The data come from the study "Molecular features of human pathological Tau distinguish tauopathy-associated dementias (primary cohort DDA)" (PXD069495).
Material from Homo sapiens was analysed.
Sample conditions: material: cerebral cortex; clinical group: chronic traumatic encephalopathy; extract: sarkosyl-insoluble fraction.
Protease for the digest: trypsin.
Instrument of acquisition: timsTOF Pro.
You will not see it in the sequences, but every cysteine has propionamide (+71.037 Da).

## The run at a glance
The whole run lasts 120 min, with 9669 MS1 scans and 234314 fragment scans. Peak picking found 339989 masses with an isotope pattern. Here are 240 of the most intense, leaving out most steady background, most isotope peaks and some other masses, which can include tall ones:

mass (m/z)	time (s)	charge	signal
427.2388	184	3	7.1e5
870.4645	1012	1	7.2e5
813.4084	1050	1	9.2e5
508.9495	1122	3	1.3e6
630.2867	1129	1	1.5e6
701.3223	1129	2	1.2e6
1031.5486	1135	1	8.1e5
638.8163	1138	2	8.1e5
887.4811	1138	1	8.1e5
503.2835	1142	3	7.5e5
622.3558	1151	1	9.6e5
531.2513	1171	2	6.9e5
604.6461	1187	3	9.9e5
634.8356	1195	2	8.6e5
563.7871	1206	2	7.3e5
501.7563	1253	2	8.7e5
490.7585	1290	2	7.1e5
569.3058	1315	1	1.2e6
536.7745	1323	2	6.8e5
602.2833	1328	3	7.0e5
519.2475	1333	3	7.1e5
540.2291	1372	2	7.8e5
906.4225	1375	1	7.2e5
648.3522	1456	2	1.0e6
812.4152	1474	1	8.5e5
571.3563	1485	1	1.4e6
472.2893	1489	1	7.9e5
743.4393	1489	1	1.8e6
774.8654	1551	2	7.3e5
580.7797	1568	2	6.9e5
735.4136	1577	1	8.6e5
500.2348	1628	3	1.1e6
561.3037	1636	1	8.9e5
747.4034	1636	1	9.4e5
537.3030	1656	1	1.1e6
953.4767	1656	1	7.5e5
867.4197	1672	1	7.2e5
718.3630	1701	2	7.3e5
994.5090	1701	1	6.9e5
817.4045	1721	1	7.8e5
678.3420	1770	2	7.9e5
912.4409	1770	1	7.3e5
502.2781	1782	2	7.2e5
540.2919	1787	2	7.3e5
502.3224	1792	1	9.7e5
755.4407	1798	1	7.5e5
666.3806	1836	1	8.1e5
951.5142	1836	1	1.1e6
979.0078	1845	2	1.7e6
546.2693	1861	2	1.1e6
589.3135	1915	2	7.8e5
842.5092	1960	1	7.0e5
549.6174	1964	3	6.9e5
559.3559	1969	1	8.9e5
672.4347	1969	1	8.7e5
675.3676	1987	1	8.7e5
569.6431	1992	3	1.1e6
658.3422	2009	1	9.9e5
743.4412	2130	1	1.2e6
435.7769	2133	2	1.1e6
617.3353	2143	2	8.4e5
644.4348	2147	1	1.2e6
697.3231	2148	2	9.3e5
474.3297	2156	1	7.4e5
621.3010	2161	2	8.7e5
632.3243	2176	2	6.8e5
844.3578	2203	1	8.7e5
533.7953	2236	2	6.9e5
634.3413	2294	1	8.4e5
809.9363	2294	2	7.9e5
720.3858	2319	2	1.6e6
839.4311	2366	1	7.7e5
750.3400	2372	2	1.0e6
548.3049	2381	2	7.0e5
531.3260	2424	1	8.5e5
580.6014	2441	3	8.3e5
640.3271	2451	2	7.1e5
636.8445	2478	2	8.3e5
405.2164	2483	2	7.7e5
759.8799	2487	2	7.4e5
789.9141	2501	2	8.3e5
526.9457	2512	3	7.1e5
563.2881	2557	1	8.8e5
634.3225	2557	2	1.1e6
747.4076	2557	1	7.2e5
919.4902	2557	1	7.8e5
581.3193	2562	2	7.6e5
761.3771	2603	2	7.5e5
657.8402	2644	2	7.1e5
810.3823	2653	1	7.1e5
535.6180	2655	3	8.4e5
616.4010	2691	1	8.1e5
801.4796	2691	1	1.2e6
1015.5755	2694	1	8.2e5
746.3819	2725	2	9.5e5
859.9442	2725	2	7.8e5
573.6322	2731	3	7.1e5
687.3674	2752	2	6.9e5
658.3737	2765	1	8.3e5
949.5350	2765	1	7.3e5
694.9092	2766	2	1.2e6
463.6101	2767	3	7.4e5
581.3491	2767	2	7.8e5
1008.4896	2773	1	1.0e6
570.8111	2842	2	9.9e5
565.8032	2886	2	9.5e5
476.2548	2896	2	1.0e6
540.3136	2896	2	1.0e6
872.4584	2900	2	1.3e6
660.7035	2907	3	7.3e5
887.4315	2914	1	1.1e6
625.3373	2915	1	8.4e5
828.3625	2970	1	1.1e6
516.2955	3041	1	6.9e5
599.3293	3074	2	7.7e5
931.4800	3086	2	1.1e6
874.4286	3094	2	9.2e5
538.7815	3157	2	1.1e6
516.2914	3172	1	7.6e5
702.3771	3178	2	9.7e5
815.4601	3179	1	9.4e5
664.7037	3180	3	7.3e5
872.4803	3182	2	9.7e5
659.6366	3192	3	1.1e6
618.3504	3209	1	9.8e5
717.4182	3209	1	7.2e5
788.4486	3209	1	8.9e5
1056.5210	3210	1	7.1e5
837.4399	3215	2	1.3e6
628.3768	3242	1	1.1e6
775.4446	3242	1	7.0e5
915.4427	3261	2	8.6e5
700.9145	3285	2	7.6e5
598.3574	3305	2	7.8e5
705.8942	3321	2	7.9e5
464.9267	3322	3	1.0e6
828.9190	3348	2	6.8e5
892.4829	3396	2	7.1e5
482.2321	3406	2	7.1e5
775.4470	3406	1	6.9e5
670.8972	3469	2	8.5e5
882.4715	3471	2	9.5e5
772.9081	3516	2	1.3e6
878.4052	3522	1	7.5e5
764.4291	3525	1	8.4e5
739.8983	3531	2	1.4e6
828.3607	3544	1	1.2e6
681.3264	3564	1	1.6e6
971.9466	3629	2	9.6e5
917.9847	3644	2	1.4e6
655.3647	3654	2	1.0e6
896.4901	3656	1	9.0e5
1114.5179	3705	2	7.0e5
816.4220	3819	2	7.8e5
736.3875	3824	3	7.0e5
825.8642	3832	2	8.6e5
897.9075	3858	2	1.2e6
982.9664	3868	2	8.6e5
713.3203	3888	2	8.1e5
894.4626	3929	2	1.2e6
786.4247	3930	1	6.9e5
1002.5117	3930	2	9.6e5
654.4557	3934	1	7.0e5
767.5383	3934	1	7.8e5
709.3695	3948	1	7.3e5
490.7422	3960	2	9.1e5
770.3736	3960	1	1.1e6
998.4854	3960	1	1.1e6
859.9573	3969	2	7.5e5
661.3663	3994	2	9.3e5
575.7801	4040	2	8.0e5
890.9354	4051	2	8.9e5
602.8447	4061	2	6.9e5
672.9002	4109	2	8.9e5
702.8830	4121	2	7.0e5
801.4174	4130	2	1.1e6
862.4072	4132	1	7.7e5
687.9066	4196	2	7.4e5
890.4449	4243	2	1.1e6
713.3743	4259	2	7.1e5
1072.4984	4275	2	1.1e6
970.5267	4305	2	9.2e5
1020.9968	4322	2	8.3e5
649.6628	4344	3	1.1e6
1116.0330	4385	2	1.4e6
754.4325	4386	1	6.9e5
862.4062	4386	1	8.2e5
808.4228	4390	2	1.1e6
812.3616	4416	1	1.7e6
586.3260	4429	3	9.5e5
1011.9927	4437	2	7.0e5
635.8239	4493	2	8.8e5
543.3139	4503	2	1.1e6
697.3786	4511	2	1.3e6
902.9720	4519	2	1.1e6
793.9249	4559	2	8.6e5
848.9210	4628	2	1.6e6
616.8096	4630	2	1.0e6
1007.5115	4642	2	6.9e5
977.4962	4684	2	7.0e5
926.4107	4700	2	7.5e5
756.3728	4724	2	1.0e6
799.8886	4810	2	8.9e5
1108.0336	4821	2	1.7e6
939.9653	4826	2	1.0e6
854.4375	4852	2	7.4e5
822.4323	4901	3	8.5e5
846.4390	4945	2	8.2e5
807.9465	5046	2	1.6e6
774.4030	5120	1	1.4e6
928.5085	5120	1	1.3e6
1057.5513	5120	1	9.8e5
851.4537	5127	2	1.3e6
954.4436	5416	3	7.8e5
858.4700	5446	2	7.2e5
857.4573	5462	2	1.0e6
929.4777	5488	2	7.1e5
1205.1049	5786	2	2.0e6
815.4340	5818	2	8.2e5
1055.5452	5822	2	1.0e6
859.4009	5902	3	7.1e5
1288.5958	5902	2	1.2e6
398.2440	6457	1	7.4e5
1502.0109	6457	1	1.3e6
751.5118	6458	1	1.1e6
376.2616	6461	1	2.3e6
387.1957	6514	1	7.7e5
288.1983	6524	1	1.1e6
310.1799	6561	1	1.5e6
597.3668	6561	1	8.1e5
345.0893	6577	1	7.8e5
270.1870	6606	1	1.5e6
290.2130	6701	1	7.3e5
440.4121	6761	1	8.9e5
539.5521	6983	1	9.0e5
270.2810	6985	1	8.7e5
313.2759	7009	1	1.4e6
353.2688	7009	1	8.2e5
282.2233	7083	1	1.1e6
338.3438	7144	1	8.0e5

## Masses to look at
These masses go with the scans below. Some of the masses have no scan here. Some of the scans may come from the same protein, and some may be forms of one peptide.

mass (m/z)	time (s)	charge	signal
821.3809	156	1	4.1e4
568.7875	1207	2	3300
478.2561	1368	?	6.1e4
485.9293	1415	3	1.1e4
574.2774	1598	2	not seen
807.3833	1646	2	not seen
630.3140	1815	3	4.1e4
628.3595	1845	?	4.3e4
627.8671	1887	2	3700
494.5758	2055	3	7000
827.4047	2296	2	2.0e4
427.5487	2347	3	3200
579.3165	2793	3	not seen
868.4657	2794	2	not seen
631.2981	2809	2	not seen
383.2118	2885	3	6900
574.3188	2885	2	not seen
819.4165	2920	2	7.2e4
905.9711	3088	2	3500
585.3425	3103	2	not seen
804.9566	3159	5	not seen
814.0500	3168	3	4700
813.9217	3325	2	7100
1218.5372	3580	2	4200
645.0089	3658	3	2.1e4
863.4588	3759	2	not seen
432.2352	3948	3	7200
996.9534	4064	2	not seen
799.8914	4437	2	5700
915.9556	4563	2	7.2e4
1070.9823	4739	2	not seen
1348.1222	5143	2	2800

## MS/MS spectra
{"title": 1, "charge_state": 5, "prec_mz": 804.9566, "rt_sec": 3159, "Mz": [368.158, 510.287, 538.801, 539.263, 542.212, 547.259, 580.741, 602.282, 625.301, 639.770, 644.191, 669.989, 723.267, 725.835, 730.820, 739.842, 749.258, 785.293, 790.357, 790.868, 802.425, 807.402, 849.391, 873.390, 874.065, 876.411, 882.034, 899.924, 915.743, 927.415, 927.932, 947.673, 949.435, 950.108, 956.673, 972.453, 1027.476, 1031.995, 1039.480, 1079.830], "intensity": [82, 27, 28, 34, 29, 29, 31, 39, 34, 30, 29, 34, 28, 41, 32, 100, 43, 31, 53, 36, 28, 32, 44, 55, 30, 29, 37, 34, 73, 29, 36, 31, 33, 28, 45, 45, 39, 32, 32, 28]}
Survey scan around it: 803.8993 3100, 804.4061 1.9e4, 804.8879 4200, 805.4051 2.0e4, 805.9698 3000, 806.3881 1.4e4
Fragment ions: y13++ at 739.842, y14++ +T at 790.357, y23+++ at 915.743, y25+++ +AV at 972.453, b7+ at 785.293, y11-H2O++ at 602.282, y13-H2O++ at 730.820, y16-H2O++ at 927.415
Top hit: AQDPEDESAYAVQYRPEAEEYTEQAEAEHAEATHR, 60% or anything else, 40%

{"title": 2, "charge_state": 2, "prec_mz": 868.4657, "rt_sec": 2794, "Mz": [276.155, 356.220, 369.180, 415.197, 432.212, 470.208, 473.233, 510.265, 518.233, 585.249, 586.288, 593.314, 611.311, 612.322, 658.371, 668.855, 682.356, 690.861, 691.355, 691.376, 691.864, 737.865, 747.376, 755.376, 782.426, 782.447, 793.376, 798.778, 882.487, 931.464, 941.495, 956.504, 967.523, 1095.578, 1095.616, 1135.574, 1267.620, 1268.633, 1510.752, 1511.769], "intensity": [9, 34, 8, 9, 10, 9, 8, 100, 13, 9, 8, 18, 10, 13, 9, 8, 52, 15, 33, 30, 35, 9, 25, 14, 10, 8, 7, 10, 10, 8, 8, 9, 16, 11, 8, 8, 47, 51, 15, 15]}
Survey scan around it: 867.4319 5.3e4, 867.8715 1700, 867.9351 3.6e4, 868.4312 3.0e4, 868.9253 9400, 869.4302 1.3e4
Fragment ions: y2+ +EK at 276.155, y4+ +PH at 510.265, y5+ +T at 611.311, y6+ +A at 682.356, y9+ +SVV at 967.523, y10+ +Q at 1095.578, y12+ +N[Deamidated]G at 1267.620, y13++ +I at 690.861, y14++ +E at 755.376, b3+ +IIE at 356.220, y5-H2O+ at 593.314, y11-NH3+ at 1135.574, y12+ isotope at 1268.633
Top hit: IIEIN[Deamidated]GQSVVATPHEK, 95%

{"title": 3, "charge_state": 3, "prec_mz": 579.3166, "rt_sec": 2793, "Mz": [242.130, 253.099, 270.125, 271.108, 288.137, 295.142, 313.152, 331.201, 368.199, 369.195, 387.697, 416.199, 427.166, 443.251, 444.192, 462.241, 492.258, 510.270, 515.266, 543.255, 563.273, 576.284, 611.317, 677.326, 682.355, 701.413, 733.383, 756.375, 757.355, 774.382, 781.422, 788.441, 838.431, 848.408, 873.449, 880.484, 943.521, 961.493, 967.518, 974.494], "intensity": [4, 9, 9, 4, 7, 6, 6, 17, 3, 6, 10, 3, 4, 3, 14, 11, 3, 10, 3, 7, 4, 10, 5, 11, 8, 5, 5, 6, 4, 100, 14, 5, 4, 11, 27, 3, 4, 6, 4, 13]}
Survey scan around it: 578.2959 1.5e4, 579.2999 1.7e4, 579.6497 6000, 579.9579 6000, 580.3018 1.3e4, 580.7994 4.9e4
Same neutral mass as scan 2, at another charge and at about the same time. Shared peaks include scan 2's y4+, y5+, y6+ and y9+.
Fragment ions: y4+ at 510.270, y5+ +T at 611.317, y6+ +A at 682.355, y7+ +V at 781.422, y8+ +V at 880.484, y9+ +S at 967.518, y4-H2O+ at 492.258, b8-H2O+ at 838.431
Top hit: IIEIN[Deamidated]GQSVVATPHEK, 70% or IIEINGQSVVATPHEK picked at isotope +1, 5% or anything else, 25%

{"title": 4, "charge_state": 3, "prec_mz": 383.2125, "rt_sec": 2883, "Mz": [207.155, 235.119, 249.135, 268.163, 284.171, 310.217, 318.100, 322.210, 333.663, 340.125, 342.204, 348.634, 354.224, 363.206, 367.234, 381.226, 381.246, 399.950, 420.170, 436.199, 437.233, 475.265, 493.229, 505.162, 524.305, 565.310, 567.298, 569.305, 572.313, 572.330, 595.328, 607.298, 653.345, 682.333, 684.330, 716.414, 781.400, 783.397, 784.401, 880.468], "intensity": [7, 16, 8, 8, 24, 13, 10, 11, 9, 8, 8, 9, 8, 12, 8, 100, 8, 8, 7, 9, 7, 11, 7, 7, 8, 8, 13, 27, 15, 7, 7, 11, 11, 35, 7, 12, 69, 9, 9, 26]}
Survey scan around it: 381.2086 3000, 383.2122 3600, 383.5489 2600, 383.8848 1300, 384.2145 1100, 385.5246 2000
Fragment ions: y2+ +HK at 284.171, y3+ +P at 381.226, y4+ +W at 567.298, y5+ +D at 682.333, y6+ +V at 781.400, y7+ +V at 880.468, b3+ +GPL at 268.163, b4+ +V at 367.234, PH internal at 235.119, PLVVD internal at 524.305
Top hit: GPLVVDWPHK, 99%

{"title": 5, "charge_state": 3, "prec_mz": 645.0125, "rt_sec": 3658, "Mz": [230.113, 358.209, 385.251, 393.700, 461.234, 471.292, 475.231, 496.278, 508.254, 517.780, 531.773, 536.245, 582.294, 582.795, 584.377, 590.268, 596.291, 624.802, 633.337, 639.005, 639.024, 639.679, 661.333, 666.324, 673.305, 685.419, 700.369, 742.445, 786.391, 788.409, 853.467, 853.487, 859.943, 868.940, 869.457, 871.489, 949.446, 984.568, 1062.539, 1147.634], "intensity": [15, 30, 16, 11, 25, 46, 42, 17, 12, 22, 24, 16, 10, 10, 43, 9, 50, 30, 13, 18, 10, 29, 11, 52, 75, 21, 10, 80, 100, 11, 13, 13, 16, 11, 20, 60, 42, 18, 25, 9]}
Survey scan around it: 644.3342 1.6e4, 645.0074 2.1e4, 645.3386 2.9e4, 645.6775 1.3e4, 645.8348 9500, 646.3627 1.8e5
Fragment ions: y7+ at 742.445, y8+ +E at 871.489, y9+ +L at 984.568, b9+ at 949.446, b10+ +L at 1062.539, y8-H2O+ at 853.487, p-H2O+++ at 639.005
Top hit: VD[Dehydrated]IDVPDVNLEAPEGKLK, 10% or VDID[Dehydrated]VPDVNLEAPEGKLK, 10% or VDIDVPD[Dehydrated]VNLEAPEGKLK, 10% or anything else, 70%

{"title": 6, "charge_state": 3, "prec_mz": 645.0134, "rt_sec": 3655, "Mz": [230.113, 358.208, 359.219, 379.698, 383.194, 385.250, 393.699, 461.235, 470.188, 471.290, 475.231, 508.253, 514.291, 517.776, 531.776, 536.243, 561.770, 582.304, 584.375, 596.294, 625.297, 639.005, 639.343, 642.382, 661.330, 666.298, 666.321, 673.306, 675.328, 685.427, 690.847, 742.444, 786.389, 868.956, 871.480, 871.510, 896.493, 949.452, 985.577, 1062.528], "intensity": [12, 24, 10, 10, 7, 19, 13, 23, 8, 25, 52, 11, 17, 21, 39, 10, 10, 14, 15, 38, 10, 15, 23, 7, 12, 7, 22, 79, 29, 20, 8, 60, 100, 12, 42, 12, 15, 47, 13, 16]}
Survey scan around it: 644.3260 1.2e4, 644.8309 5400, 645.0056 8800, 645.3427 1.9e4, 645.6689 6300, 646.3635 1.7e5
Fragment ions: y7+ at 742.444, y8+ +E at 871.480, b9+ at 949.452, b10+ +L at 1062.528, p-H2O+++ at 639.005, p-NH3+++ at 639.343
Top hit: VD[Dehydrated]IDVPDVNLEAPEGKLK, 15% or VDIDVPD[Dehydrated]VNLEAPEGKLK, 5% or VDID[Dehydrated]VPDVNLEAPEGKLK, 5% or anything else, 75%

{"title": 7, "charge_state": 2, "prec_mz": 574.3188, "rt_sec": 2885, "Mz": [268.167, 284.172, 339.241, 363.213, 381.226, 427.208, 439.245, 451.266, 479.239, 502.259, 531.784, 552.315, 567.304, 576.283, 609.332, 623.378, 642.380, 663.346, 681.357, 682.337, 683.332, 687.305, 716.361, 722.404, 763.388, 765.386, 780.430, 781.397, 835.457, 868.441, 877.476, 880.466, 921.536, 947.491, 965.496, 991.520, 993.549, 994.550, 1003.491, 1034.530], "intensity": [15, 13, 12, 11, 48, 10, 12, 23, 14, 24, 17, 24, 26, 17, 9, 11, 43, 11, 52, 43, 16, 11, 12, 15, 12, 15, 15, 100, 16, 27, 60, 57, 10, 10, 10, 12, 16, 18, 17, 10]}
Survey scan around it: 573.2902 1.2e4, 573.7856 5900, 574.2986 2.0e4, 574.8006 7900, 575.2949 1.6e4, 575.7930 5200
Same neutral mass as scan 4, in a different charge state and at about the same time. Shared peaks include that scan's b3+, y2+, y3+, y4+, y5+, y6+ and y7+.
Fragment ions: y2+ +HK at 284.172, y3+ +P at 381.226, y4+ +W at 567.304, y5+ +D at 682.337, y6+ +V at 781.397, y7+ +V at 880.466, y8+ +L at 993.549, b3+ +GPL at 268.167, y3-H2O+ at 363.213, y6-H2O+ at 763.388, y8+ isotope at 994.550
Top hit: GPLVVDWPHK, 99%

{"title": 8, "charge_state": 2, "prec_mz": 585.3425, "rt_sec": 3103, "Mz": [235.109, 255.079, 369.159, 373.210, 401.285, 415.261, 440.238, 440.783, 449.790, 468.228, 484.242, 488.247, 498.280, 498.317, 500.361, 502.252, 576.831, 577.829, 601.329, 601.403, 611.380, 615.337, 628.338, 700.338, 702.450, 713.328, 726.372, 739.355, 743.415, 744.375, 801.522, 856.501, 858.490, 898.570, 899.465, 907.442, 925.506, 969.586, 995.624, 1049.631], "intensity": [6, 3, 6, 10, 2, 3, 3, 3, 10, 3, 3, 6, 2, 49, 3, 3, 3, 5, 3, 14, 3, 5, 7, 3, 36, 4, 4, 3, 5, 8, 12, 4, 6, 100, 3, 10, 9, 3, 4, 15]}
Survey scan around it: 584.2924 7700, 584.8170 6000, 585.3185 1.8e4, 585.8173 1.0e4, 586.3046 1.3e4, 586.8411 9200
Fragment ions: y3+ +LIR at 401.285, y4+ +V at 500.361, y5+ +T at 601.403, y6+ +T at 702.450, y7+ +V at 801.522, y8+ +P at 898.570, y8++ at 449.790, y9+ +P at 995.624, y9++ at 498.317, b3+ +CPP at 369.159, b4+ +V at 468.228, y8-H2O++ at 440.783, p-NH3++ at 576.831, PVTTVL internal at 611.380
Top hit: CPPVTTVLIR, 99%
Apparently also in the isolation window: DFYELEPEK [z=2] - y3+ at 373.210, y4+ at 502.252, y5+ at 615.337, y6+ at 744.375, y7+ at 907.442

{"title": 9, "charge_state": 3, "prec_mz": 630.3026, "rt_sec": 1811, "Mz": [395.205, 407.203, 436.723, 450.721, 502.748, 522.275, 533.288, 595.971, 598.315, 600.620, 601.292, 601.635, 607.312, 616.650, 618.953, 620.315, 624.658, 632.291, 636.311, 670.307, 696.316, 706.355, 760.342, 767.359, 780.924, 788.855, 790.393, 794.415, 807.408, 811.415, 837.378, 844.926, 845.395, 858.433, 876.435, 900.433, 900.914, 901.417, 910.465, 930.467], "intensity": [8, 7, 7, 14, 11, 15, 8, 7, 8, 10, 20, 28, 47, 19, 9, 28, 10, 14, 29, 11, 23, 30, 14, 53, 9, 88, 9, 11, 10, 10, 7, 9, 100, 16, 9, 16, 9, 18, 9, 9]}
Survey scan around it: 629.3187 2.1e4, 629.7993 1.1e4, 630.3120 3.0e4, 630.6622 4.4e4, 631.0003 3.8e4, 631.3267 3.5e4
Fragment ions: y4+ at 533.288, y8++ at 502.748, y11++ +EEE at 696.316, y12++ +Q at 760.342, y13++ +G at 788.855, y14++ +L at 845.395, y7-NH3+ at 858.433, y15-H2O++ at 900.433, y15-NH3++ at 900.914, y15-NH3++ isotope at 901.417
Top hit: AQLGQEEEERGECLAR, 90%

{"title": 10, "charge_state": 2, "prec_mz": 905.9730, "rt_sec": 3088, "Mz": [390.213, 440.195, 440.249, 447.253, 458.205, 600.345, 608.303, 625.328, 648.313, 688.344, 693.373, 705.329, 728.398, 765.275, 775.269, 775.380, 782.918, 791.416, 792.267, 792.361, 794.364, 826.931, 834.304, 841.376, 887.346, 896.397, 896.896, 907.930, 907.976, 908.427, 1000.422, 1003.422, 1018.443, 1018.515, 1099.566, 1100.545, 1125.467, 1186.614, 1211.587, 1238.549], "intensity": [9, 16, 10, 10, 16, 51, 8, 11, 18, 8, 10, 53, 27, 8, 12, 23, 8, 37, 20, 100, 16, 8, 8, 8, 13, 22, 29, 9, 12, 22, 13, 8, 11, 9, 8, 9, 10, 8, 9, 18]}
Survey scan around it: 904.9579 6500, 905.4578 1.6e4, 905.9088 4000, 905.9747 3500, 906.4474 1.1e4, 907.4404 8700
Fragment ions: y3+ +SQR at 390.213, y5+ +PL at 600.345, y6+ +Q at 728.398, y9+ +EEL at 1099.566, y10+ +S at 1186.614, y14++ at 791.416, y15++ +A at 826.931, b5+ at 440.249, b7+ +GQ at 625.328, b12+ at 1211.587, b7-NH3+ at 608.303
Top hit: TGAPLGQSEELQPLSQR, 99%

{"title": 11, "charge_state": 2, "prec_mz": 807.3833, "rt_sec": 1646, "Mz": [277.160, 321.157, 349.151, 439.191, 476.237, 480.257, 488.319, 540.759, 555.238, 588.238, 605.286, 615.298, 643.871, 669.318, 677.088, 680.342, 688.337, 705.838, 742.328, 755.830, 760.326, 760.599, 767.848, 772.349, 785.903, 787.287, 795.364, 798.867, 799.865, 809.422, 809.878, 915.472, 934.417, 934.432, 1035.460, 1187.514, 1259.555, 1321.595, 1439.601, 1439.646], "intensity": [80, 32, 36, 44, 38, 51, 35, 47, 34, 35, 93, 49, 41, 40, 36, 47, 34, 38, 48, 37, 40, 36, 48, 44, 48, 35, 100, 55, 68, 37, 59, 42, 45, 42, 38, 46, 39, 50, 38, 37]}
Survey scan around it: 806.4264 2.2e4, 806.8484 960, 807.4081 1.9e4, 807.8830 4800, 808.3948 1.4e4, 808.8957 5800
Fragment ions: y4+ at 480.257, y6+ +EA at 680.342, y7+ +D at 795.364, y8++ +R at 476.237, y9++ +E at 540.759, b7+ at 934.432, b12+ at 1439.646, y2-NH3+ at 321.157, y12-NH3++ at 742.328, b11-NH3+ at 1259.555, p-NH3++ at 798.867
Top hit: LYEQERDEAAAYR, 99%

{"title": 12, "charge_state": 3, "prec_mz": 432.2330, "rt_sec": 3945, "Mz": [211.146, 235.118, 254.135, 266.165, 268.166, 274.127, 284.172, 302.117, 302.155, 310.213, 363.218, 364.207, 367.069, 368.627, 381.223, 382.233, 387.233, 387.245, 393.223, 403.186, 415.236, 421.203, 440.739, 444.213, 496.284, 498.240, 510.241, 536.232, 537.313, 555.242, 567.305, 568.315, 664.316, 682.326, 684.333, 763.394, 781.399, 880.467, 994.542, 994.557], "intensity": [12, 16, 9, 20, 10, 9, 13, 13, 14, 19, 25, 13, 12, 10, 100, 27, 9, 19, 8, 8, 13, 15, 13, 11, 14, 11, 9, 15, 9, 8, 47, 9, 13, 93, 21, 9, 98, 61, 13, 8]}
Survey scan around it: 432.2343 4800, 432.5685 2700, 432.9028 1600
Compared with scan 7, this peptide measures about 147.05 Da heavier. Recurring here: that scan's y2+, y3+, y4+, y5+, y6+ and y7+.
Fragment ions: y2+ +HK at 284.172, y3+ +P at 381.223, y4+ +W at 567.305, y5+ +D at 682.326, y6+ +V at 781.399, y7+ +V at 880.467, y7++ at 440.739, y9+++ +PL at 364.207, b3+ +FGP at 302.155, b4+ +L at 415.236, y5-H2O+ at 664.316, y6-H2O+ at 763.394, b5-H2O+ at 496.284, PL internal at 211.146, PH internal at 235.118, GPL internal at 268.166, PLV internal at 310.213
Top hit: FGPLVVDWPHK, 90%

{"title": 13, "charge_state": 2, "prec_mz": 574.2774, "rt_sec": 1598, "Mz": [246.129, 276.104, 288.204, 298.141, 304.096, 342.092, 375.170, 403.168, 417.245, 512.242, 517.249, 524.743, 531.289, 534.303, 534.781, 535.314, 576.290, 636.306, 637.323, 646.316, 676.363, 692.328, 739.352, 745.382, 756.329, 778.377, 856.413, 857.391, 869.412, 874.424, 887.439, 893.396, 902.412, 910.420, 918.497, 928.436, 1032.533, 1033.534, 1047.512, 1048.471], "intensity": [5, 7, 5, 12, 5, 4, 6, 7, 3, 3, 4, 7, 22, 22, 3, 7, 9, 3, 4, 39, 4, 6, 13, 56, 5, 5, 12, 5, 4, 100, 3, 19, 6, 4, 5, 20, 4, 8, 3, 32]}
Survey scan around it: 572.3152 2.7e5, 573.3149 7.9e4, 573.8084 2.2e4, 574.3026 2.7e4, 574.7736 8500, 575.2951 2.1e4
Fragment ions: y2+ +LR at 288.204, y3+ +E at 417.245, y4+ +N at 531.289, y5+ +D at 646.316, y6+ +V at 745.382, y7+ +E at 874.424, y8+ +C at 1048.471, y8++ at 524.743, b3+ +VCE at 403.168, y7-H2O+ at 856.413, y7-NH3+ at 857.391, a2+ at 246.129, a3+ at 375.170, CE-CO internal at 276.104, CE internal at 304.096
Top hit: VCEVDNELR, 99%

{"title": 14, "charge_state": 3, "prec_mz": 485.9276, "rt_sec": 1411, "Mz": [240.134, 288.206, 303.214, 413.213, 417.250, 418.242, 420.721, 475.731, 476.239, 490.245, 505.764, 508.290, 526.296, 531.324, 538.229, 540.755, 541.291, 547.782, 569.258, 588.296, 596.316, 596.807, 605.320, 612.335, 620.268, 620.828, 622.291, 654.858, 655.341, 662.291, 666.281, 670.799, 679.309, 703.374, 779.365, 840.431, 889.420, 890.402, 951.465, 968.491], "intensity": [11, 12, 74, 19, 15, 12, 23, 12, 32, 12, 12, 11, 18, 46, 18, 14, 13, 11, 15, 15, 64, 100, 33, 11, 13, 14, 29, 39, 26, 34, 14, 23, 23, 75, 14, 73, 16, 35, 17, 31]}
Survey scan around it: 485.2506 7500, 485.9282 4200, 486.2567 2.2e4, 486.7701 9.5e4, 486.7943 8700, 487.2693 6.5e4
Fragment ions: y2+ +KR at 303.214, y3+ +D at 418.242, y4+ +I at 531.324, y6+ +GD at 703.374, y7+ +H at 840.431, y7++ at 420.721, y8+ +Q at 968.491, y9++ +L at 541.291, y10++ +Q at 605.320, y11++ +V at 654.858, y8-NH3+ at 951.465, y8-NH3++ at 476.239, y10-H2O++ at 596.316, y10-NH3++ at 596.807
Top hit: FVQLQHGDIDKR, 99%

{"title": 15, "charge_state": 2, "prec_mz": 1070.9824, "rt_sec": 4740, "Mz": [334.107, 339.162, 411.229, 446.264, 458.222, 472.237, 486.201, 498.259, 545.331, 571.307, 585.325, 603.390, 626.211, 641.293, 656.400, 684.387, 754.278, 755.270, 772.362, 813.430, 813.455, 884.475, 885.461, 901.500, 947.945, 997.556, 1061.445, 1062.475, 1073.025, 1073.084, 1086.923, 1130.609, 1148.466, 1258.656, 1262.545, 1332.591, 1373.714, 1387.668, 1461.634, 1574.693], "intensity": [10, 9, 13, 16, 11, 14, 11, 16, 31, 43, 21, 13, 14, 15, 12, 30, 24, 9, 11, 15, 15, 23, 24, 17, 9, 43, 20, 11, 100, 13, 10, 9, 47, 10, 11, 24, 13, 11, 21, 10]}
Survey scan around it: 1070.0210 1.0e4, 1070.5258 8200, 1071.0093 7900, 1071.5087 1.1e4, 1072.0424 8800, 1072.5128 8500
Fragment ions: y4+ at 446.264, y5+ +V at 545.331, y8+ +DQI at 901.500, y11+ +EDI at 1258.656, y12+ +E at 1387.668, y16++ at 947.945, b3+ +MDS at 334.107, b5+ +YE at 626.211, b6+ +Q at 754.278, y8-NH3+ at 884.475, y9-NH3+ at 997.556, p-NH3++ at 1062.475
Top hit: MDSYEQEEDIDQIVAEVK, 90%

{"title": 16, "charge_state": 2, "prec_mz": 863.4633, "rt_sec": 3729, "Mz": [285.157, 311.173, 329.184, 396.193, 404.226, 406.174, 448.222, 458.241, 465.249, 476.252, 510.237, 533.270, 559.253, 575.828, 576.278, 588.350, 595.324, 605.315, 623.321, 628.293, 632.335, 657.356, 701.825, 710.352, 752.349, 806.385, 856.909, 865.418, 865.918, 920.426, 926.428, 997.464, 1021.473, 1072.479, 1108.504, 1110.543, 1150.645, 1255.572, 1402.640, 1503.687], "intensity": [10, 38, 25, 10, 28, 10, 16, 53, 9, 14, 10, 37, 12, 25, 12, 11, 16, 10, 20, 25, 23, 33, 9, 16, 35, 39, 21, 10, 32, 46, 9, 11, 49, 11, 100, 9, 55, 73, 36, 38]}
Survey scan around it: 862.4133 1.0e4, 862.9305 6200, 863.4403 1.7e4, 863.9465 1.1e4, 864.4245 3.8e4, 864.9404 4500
Fragment ions: y6+ at 588.350, y11-H2O++ at 595.324
Top hit: VAFSNQQSYIAAISAR, 60% or PASRM[Oxidation]PLTSRSVPPGR picked at isotope +1, 15% or anything else, 25%

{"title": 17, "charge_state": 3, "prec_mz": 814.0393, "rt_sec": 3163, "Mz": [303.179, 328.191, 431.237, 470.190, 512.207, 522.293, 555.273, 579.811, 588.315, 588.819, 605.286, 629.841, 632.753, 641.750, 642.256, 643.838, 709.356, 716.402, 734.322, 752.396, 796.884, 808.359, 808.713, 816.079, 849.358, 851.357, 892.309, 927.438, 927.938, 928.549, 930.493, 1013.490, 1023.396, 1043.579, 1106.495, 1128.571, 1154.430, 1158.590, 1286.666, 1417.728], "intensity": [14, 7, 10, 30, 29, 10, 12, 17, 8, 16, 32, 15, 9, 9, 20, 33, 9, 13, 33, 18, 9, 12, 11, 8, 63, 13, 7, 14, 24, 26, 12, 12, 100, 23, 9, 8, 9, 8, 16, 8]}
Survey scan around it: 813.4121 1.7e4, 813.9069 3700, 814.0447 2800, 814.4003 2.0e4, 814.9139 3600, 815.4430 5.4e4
Fragment ions: y3+ +GAR at 303.179, y4+ +Q at 431.237, y5+ +C at 605.286, y6+ +E at 734.322, y7+ +D at 849.358, y8+ +C at 1023.396, y8++ at 512.207, y9+ +M at 1154.430, y10++ +Q at 641.750, y18++ at 1106.495, b3+ +VEV at 328.191, b6+ +KPY at 716.402, b8+ +VL at 928.549, b9+ +D at 1043.579, b9++ at 522.293, b10+ +D at 1158.590, b10++ at 579.811, b11+ +Q at 1286.666, b11++ at 643.838, b12+ +M at 1417.728, b12++ at 709.356, y10-H2O++ at 632.753, p-NH3+++ at 808.359
Top hit: VEVKPYVLDDQMCDECQGAR, 99%

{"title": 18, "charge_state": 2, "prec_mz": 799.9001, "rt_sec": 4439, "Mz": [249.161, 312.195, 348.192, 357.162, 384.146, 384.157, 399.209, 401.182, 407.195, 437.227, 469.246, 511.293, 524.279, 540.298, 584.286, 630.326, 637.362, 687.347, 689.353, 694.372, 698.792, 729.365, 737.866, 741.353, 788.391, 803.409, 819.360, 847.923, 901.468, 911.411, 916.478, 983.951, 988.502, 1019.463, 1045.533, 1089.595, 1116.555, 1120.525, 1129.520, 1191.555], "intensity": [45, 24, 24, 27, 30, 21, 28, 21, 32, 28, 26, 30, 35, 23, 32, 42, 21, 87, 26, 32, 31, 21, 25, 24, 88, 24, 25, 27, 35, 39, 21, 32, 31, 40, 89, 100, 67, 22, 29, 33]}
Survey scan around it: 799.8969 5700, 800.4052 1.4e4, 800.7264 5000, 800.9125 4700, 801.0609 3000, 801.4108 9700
Fragment ions: no assignments
Top hit: no peptide assigned

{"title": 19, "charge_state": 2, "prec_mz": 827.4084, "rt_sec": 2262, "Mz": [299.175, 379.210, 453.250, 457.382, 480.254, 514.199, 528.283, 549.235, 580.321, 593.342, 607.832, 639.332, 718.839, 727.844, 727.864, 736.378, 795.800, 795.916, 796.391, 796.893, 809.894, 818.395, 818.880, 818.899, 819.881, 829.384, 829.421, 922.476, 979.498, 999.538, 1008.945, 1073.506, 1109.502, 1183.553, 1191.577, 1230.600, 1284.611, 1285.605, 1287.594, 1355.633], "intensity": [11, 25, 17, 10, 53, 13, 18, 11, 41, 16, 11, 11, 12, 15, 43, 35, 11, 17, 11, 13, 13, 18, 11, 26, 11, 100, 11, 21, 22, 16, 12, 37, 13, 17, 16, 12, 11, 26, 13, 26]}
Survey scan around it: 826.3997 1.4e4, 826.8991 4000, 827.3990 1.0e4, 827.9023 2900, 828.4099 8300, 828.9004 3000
Fragment ions: y3+ +FGR at 379.210, y4+ +T at 480.254, y5+ +I at 593.342, y8+ +SNQ at 922.476, y9+ +G at 979.498, y11+ +GM[Oxidation] at 1183.553, y12+ +T at 1284.611, y13+ +A at 1355.633, y14++ +V at 727.864, b3+ +AQV at 299.175, b6+ +ATG at 528.283, y10-NH3+ at 1109.502, y14-H2O++ at 718.839, b5-H2O+ at 453.250, p-H2O++ at 818.395, p-NH3++ at 818.899
Top hit: AQVATGM[Oxidation]GSNQITFGR, 99%

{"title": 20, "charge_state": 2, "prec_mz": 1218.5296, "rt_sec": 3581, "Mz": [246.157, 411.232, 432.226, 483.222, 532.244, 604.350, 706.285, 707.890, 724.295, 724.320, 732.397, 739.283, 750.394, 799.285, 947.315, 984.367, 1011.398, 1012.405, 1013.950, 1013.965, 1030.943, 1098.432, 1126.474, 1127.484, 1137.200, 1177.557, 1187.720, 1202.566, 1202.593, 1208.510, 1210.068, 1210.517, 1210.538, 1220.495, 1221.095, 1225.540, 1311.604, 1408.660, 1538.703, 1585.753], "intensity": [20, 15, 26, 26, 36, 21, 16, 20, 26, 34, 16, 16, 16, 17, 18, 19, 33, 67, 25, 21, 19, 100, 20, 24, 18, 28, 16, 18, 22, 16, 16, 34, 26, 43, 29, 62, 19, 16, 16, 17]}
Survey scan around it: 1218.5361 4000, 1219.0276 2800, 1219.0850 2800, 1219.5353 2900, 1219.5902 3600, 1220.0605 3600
Fragment ions: y5+ at 724.320, y8+ +GDD at 1011.398, y9+ +S at 1098.432, y13+ at 1538.703, y18++ at 1030.943, b6+ at 724.295, b10+ at 1126.474, b11+ +V at 1225.540, b5-H2O+ at 532.244, b6-H2O+ at 706.285, b10+ isotope at 1127.484
Top hit: EVFSSCSSEVVLSGDDEEYQR, 90%

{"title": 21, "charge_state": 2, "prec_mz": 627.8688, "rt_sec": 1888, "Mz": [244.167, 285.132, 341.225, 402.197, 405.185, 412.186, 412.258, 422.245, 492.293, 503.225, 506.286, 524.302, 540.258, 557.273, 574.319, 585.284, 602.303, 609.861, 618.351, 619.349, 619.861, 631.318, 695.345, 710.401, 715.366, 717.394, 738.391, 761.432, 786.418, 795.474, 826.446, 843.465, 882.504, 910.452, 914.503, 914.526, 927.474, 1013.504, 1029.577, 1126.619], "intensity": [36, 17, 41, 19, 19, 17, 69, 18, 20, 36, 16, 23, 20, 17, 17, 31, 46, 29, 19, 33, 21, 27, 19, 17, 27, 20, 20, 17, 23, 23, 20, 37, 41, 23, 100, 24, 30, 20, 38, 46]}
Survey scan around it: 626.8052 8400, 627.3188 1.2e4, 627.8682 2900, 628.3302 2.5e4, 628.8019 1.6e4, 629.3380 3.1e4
Fragment ions: y2+ +PK at 244.167, y3+ +P at 341.225, y4+ +A at 412.258, y8+ at 795.474, y9+ +S at 882.504, y10+ +F at 1029.577, y11+ +P at 1126.619, b6+ at 631.318, b8+ +VI at 843.465, b8++ at 422.245, b9+ +A at 914.503, b10++ +P at 506.286, b8-NH3+ at 826.446, p-NH3++ at 619.349, PFSGN internal at 503.225
Top hit: KPFSGNVIAPPK, 99%

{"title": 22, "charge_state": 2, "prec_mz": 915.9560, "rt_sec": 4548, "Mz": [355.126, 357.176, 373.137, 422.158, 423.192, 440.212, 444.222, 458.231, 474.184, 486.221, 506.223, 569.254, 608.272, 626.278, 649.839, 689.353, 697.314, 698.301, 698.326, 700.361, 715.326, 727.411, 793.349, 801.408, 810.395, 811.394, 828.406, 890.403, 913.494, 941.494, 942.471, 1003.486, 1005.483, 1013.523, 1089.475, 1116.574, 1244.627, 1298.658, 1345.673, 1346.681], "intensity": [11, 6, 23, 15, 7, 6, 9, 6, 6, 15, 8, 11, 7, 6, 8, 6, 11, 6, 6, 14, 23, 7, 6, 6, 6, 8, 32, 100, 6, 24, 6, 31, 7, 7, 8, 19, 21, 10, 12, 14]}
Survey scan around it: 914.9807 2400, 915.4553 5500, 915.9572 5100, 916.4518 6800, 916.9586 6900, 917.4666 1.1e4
Fragment ions: y4+ at 506.223, y6+ +CL at 793.349, y7+ +P at 890.403, y8+ +L at 1003.486, y9+ +L at 1116.574, y11+ +GA at 1244.627, y12+ +T at 1345.673, b3+ +ENE at 373.137, b4+ +I at 486.221, b7+ +TGA at 715.326, b8+ +L at 828.406, b9+ +L at 941.494, b3-H2O+ at 355.126, b5-H2O+ at 569.254, b6-H2O+ at 626.278, b7-H2O+ at 697.314, b7-NH3+ at 698.301, b8-H2O+ at 810.395, b8-NH3+ at 811.394, a9+ at 913.494, NEI internal at 357.176, y12+ isotope at 1346.681
Top hit: ENEITGALLPCLDESR, 99%

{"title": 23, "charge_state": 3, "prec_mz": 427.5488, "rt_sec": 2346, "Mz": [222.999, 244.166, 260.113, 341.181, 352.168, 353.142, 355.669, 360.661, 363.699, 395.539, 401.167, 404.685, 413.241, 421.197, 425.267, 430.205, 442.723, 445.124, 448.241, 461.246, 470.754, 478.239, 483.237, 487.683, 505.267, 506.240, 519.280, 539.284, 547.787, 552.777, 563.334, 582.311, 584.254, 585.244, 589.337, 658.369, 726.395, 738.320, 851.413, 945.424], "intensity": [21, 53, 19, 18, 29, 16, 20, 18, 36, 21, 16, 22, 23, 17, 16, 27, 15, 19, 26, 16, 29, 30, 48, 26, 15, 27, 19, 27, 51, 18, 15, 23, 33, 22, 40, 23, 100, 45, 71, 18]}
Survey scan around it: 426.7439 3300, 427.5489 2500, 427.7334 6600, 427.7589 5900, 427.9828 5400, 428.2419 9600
Fragment ions: y2+ +PK at 244.166, y5+ +MTL at 589.337, y6+ +H at 726.395, y6++ at 363.699, y7++ +V at 413.241, y8++ +D at 470.754, y9++ +P at 519.280, y10++ +G at 547.787, y10-NH3++ at 539.284, HMTL internal at 483.237
Top hit: GEGPDVHMTLPK, 99%

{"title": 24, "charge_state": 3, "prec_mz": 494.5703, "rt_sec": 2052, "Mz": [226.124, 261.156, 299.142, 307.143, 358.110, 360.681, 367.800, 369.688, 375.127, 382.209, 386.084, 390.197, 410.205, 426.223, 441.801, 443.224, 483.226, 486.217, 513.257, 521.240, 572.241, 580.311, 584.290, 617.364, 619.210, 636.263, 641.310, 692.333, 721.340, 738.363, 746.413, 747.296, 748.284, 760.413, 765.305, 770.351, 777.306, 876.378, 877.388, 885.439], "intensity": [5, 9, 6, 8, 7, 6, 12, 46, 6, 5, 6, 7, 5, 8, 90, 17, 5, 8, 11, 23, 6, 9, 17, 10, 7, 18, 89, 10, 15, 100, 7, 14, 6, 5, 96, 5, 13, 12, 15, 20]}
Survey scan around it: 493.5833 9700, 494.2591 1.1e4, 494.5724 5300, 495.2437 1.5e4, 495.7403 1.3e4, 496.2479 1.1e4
Fragment ions: y3+ +HNR at 426.223, y4+ +S at 513.257, y5+ +A at 584.290, y6+ +G at 641.310, y7+ +P at 738.363, y7++ at 369.688, y8+ +F at 885.439, y8++ at 443.224, y7-NH3+ at 721.340, y7-H2O++ at 360.681, GYYV internal at 483.226
Top hit: GGGYYVFPGASHNR, 90%

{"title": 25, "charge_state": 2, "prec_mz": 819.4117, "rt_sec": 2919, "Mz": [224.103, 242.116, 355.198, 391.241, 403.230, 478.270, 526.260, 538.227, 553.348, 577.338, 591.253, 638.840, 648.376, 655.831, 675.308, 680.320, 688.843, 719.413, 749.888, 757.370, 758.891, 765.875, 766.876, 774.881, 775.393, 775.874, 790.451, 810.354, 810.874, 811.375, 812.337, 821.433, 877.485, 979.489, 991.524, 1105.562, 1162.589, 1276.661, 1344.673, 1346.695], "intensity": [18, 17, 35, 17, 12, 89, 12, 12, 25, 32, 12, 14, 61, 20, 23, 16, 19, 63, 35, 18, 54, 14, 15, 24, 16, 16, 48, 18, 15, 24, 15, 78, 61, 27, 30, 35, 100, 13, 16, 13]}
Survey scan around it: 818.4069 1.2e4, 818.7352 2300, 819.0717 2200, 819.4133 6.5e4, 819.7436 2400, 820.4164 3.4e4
Fragment ions: y9+ at 979.489, y15-H2O++ at 774.881
Top hit: AQVATGMGSNQITFGR, 60% or anything else, 40%

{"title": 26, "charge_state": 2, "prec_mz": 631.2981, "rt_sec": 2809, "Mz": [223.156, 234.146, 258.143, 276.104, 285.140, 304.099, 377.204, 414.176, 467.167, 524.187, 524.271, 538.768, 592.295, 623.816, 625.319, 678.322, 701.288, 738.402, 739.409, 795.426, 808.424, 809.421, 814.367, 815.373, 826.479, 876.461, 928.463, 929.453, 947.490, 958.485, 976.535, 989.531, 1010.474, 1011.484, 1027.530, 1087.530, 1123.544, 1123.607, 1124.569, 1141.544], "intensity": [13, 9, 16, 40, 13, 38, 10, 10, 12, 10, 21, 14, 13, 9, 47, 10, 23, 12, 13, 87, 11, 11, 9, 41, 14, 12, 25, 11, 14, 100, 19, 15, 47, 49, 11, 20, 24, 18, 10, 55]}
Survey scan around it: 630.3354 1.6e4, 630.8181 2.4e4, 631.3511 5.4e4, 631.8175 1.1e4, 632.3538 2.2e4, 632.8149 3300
Fragment ions: y3+ +TEK at 377.204, y4+ +F at 524.271, y5+ +T at 625.319, y6+ +L at 738.402, y7+ +G at 795.426, y8+ +Y at 958.485, y9+ +E at 1087.530, b2+ +CE at 304.099, b3+ +Y at 467.167, b4+ +G at 524.187, y2-H2O+ at 258.143, a2+ at 276.104
Top hit: CEYGLTFTEK, 99%

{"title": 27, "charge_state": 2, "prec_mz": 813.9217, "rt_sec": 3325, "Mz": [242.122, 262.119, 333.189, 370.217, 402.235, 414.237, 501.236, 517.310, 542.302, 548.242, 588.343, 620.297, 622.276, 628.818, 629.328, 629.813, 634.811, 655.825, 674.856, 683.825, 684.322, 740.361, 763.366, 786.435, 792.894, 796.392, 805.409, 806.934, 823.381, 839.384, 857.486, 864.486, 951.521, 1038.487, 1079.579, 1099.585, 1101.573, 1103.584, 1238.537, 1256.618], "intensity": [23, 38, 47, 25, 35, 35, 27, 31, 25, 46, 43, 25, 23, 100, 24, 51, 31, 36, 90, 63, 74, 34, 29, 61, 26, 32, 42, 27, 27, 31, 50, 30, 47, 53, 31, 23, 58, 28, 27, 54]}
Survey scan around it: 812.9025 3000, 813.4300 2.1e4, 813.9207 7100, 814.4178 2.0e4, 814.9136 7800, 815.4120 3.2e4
Fragment ions: y3+ +SAR at 333.189, y5+ +AI at 517.310, y6+ +A at 588.343, y8+ +YI at 864.486, y9+ +S at 951.521, y10+ +Q at 1079.579, b5+ at 548.242, p-NH3++ at 805.409
Top hit: AFSNQQSYIAAISAR, 90%

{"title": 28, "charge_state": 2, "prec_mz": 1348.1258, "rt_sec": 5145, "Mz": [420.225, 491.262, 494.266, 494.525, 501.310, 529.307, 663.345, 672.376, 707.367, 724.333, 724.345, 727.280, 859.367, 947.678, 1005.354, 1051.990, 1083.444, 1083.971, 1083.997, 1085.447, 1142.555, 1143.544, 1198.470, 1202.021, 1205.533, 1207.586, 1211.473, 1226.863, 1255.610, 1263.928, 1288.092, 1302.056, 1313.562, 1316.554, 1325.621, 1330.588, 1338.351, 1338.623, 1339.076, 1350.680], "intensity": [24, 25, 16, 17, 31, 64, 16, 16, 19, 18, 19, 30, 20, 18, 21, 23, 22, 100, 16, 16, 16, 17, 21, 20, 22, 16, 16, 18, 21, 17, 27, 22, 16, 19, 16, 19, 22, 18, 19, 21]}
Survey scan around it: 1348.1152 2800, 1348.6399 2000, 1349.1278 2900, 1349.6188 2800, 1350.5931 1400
Fragment ions: y4+ at 420.225, y5+ +A at 491.262, y7+ +TA at 663.345, y20++ at 1083.971, b5+ at 529.307, b11+ at 1142.555, b13-NH3+ at 1325.621, a5+ at 501.310
Top hit: SSLQLPAWGSDSLQDSWCTAAGTSR, 60% or anything else, 40%

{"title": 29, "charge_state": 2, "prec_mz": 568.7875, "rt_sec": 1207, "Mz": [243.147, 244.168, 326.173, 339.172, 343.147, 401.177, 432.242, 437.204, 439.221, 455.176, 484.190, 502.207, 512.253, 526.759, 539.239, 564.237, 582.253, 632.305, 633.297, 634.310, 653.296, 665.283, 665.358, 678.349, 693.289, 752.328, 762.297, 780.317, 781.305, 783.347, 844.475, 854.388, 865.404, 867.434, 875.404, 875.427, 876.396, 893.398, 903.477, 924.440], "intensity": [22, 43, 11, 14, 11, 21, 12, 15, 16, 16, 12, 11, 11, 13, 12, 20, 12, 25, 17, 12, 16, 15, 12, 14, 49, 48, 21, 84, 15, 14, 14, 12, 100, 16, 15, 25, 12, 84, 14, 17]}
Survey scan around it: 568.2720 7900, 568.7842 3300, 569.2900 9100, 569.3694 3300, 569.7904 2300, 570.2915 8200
Fragment ions: y2+ +PK at 244.168, b3+ +RED at 401.177, b4+ +Y at 564.237, b5+ +E at 693.289, b6+ +S at 780.317, b7+ +L at 893.398, b6-H2O+ at 762.297, b7-H2O+ at 875.404, a7+ at 865.404
Top hit: REDYESLPK, 80% or anything else, 20%

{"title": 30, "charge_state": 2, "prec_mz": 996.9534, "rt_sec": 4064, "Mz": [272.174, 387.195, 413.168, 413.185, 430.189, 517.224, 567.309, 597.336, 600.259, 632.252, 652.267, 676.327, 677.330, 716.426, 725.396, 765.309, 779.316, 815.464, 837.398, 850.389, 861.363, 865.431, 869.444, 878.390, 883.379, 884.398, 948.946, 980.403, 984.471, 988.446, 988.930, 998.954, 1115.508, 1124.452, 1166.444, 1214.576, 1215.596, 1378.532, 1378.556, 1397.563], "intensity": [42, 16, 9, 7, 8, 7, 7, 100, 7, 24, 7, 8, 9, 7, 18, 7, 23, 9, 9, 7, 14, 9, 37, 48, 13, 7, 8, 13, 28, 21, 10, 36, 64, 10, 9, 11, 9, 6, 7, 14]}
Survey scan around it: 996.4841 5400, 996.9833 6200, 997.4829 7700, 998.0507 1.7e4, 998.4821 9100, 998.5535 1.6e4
Fragment ions: y2+ +PR at 272.174, y3+ +D at 387.195, y5+ +PL at 597.336, y6+ +Q at 725.396, y8+ +GS at 869.444, y9+ +D at 984.471, y10+ +M at 1115.508, y11+ +V at 1214.576, y16++ at 883.379, b4+ at 430.189, b5+ +S at 517.224, b6+ +D at 632.252, b7+ +F at 779.316, b8+ +V at 878.390, b10+ +MD at 1124.452, b4-NH3+ at 413.168, b8-NH3+ at 861.363, b13-H2O+ at 1378.556, a8+ at 850.389, p-NH3++ at 988.446
Top hit: NLSDSDFVMDGSQPLDPR, 99%

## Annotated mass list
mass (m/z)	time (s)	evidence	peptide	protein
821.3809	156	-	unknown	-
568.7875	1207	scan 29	REDYESLPK (uncertain)	SAMHD1, if the peptide is right
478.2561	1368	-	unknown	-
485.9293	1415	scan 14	FVQLQHGDIDKR	CPEB2
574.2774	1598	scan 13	VCEVDNELR	SAMHD1
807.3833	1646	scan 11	LYEQERDEAAAYR	APBA1
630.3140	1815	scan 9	AQLGQEEEERGECLAR	APBA1
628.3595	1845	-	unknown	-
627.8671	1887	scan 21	KPFSGNVIAPPK	CPEB2
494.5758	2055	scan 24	GGGYYVFPGASHNR	SAMHD1
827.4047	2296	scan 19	AQVATGM[Oxidation]GSNQITFGR	EPN2
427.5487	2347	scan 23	GEGPDVHMTLPK	AHNAK
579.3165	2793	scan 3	IIEIN[Deamidated]GQSVVATPHEK (uncertain)	APBA1, if the peptide is right
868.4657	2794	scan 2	IIEIN[Deamidated]GQSVVATPHEK	APBA1
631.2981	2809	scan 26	CEYGLTFTEK	VDAC2
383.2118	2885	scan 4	GPLVVDWPHK	CPEB2 (or a close relative)
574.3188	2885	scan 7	GPLVVDWPHK	CPEB2 (or a close relative)
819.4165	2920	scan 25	AQVATGMGSNQITFGR (uncertain)	EPN2, if the peptide is right
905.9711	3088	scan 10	TGAPLGQSEELQPLSQR	EPN2
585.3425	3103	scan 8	CPPVTTVLIR	APBA1
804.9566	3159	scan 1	AQDPEDESAYAVQYRPEAEEYTEQAEAEHAEATHR (uncertain)	APBA1, if the peptide is right
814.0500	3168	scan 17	VEVKPYVLDDQMCDECQGAR	CPEB2
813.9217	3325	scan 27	AFSNQQSYIAAISAR	CPEB2 (or a close relative)
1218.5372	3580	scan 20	EVFSSCSSEVVLSGDDEEYQR	AHNAK
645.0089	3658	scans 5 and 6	VD[Dehydrated]IDVPDVNLEAPEGKLK (only a guess)	AHNAK, if the peptide is right
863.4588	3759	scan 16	VAFSNQQSYIAAISAR (uncertain)	CPEB2 (or a close relative), if the peptide is right
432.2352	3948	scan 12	FGPLVVDWPHK	CPEB2 (or a close relative)
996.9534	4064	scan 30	NLSDSDFVMDGSQPLDPR	CPEB2 (or a close relative)
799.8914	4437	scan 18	unknown	-
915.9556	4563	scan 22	ENEITGALLPCLDESR	SAMHD1
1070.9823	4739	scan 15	MDSYEQEEDIDQIVAEVK	APBA1
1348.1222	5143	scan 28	SSLQLPAWGSDSLQDSWCTAAGTSR (uncertain)	CPEB2, if the peptide is right

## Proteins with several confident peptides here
- Scans 2, 8, 9, 11 and 15: 5 peptides of Amyloid-beta A4 precursor protein-binding family A member 1 (APBA1, Q02410). These scans cover residues 62-77, 215-227, 261-278, 742-751 and 788-803 of its 837 residues. Scans 1 and 3 may belong here too.
- Scans 4, 7, 12, 14, 17, 21, 27 and 30: 7 peptides of Cytoplasmic polyadenylation element-binding protein 2 (CPEB2, Q7Z5Q1). These scans cover residues 168-179, 355-365, 422-439 and 488-534 of its 589 residues. 4 of the peptides could also come from a close relative. Scans 16 and 28 may belong here too.
- Scans 10 and 19: 2 peptides of Epsin-2 (EPN2, O95208). These scans cover residues 155-170 and 210-226 of its 641 residues. Scan 25 may belong here too.
- Scans 13, 22 and 24: 3 peptides of Deoxynucleoside triphosphate triphosphohydrolase SAMHD1 (SAMHD1, Q9Y3Z3). These scans cover residues 70-85, 151-164 and 340-348 of its 626 residues. Scan 29 may belong here too.
- Scans 20 and 23: 2 peptides of Neuroblast differentiation-associated protein AHNAK (AHNAK, Q09666). These scans cover residues 103-123 and 643-654 of its 5890 residues. Scans 5 and 6 may belong here too.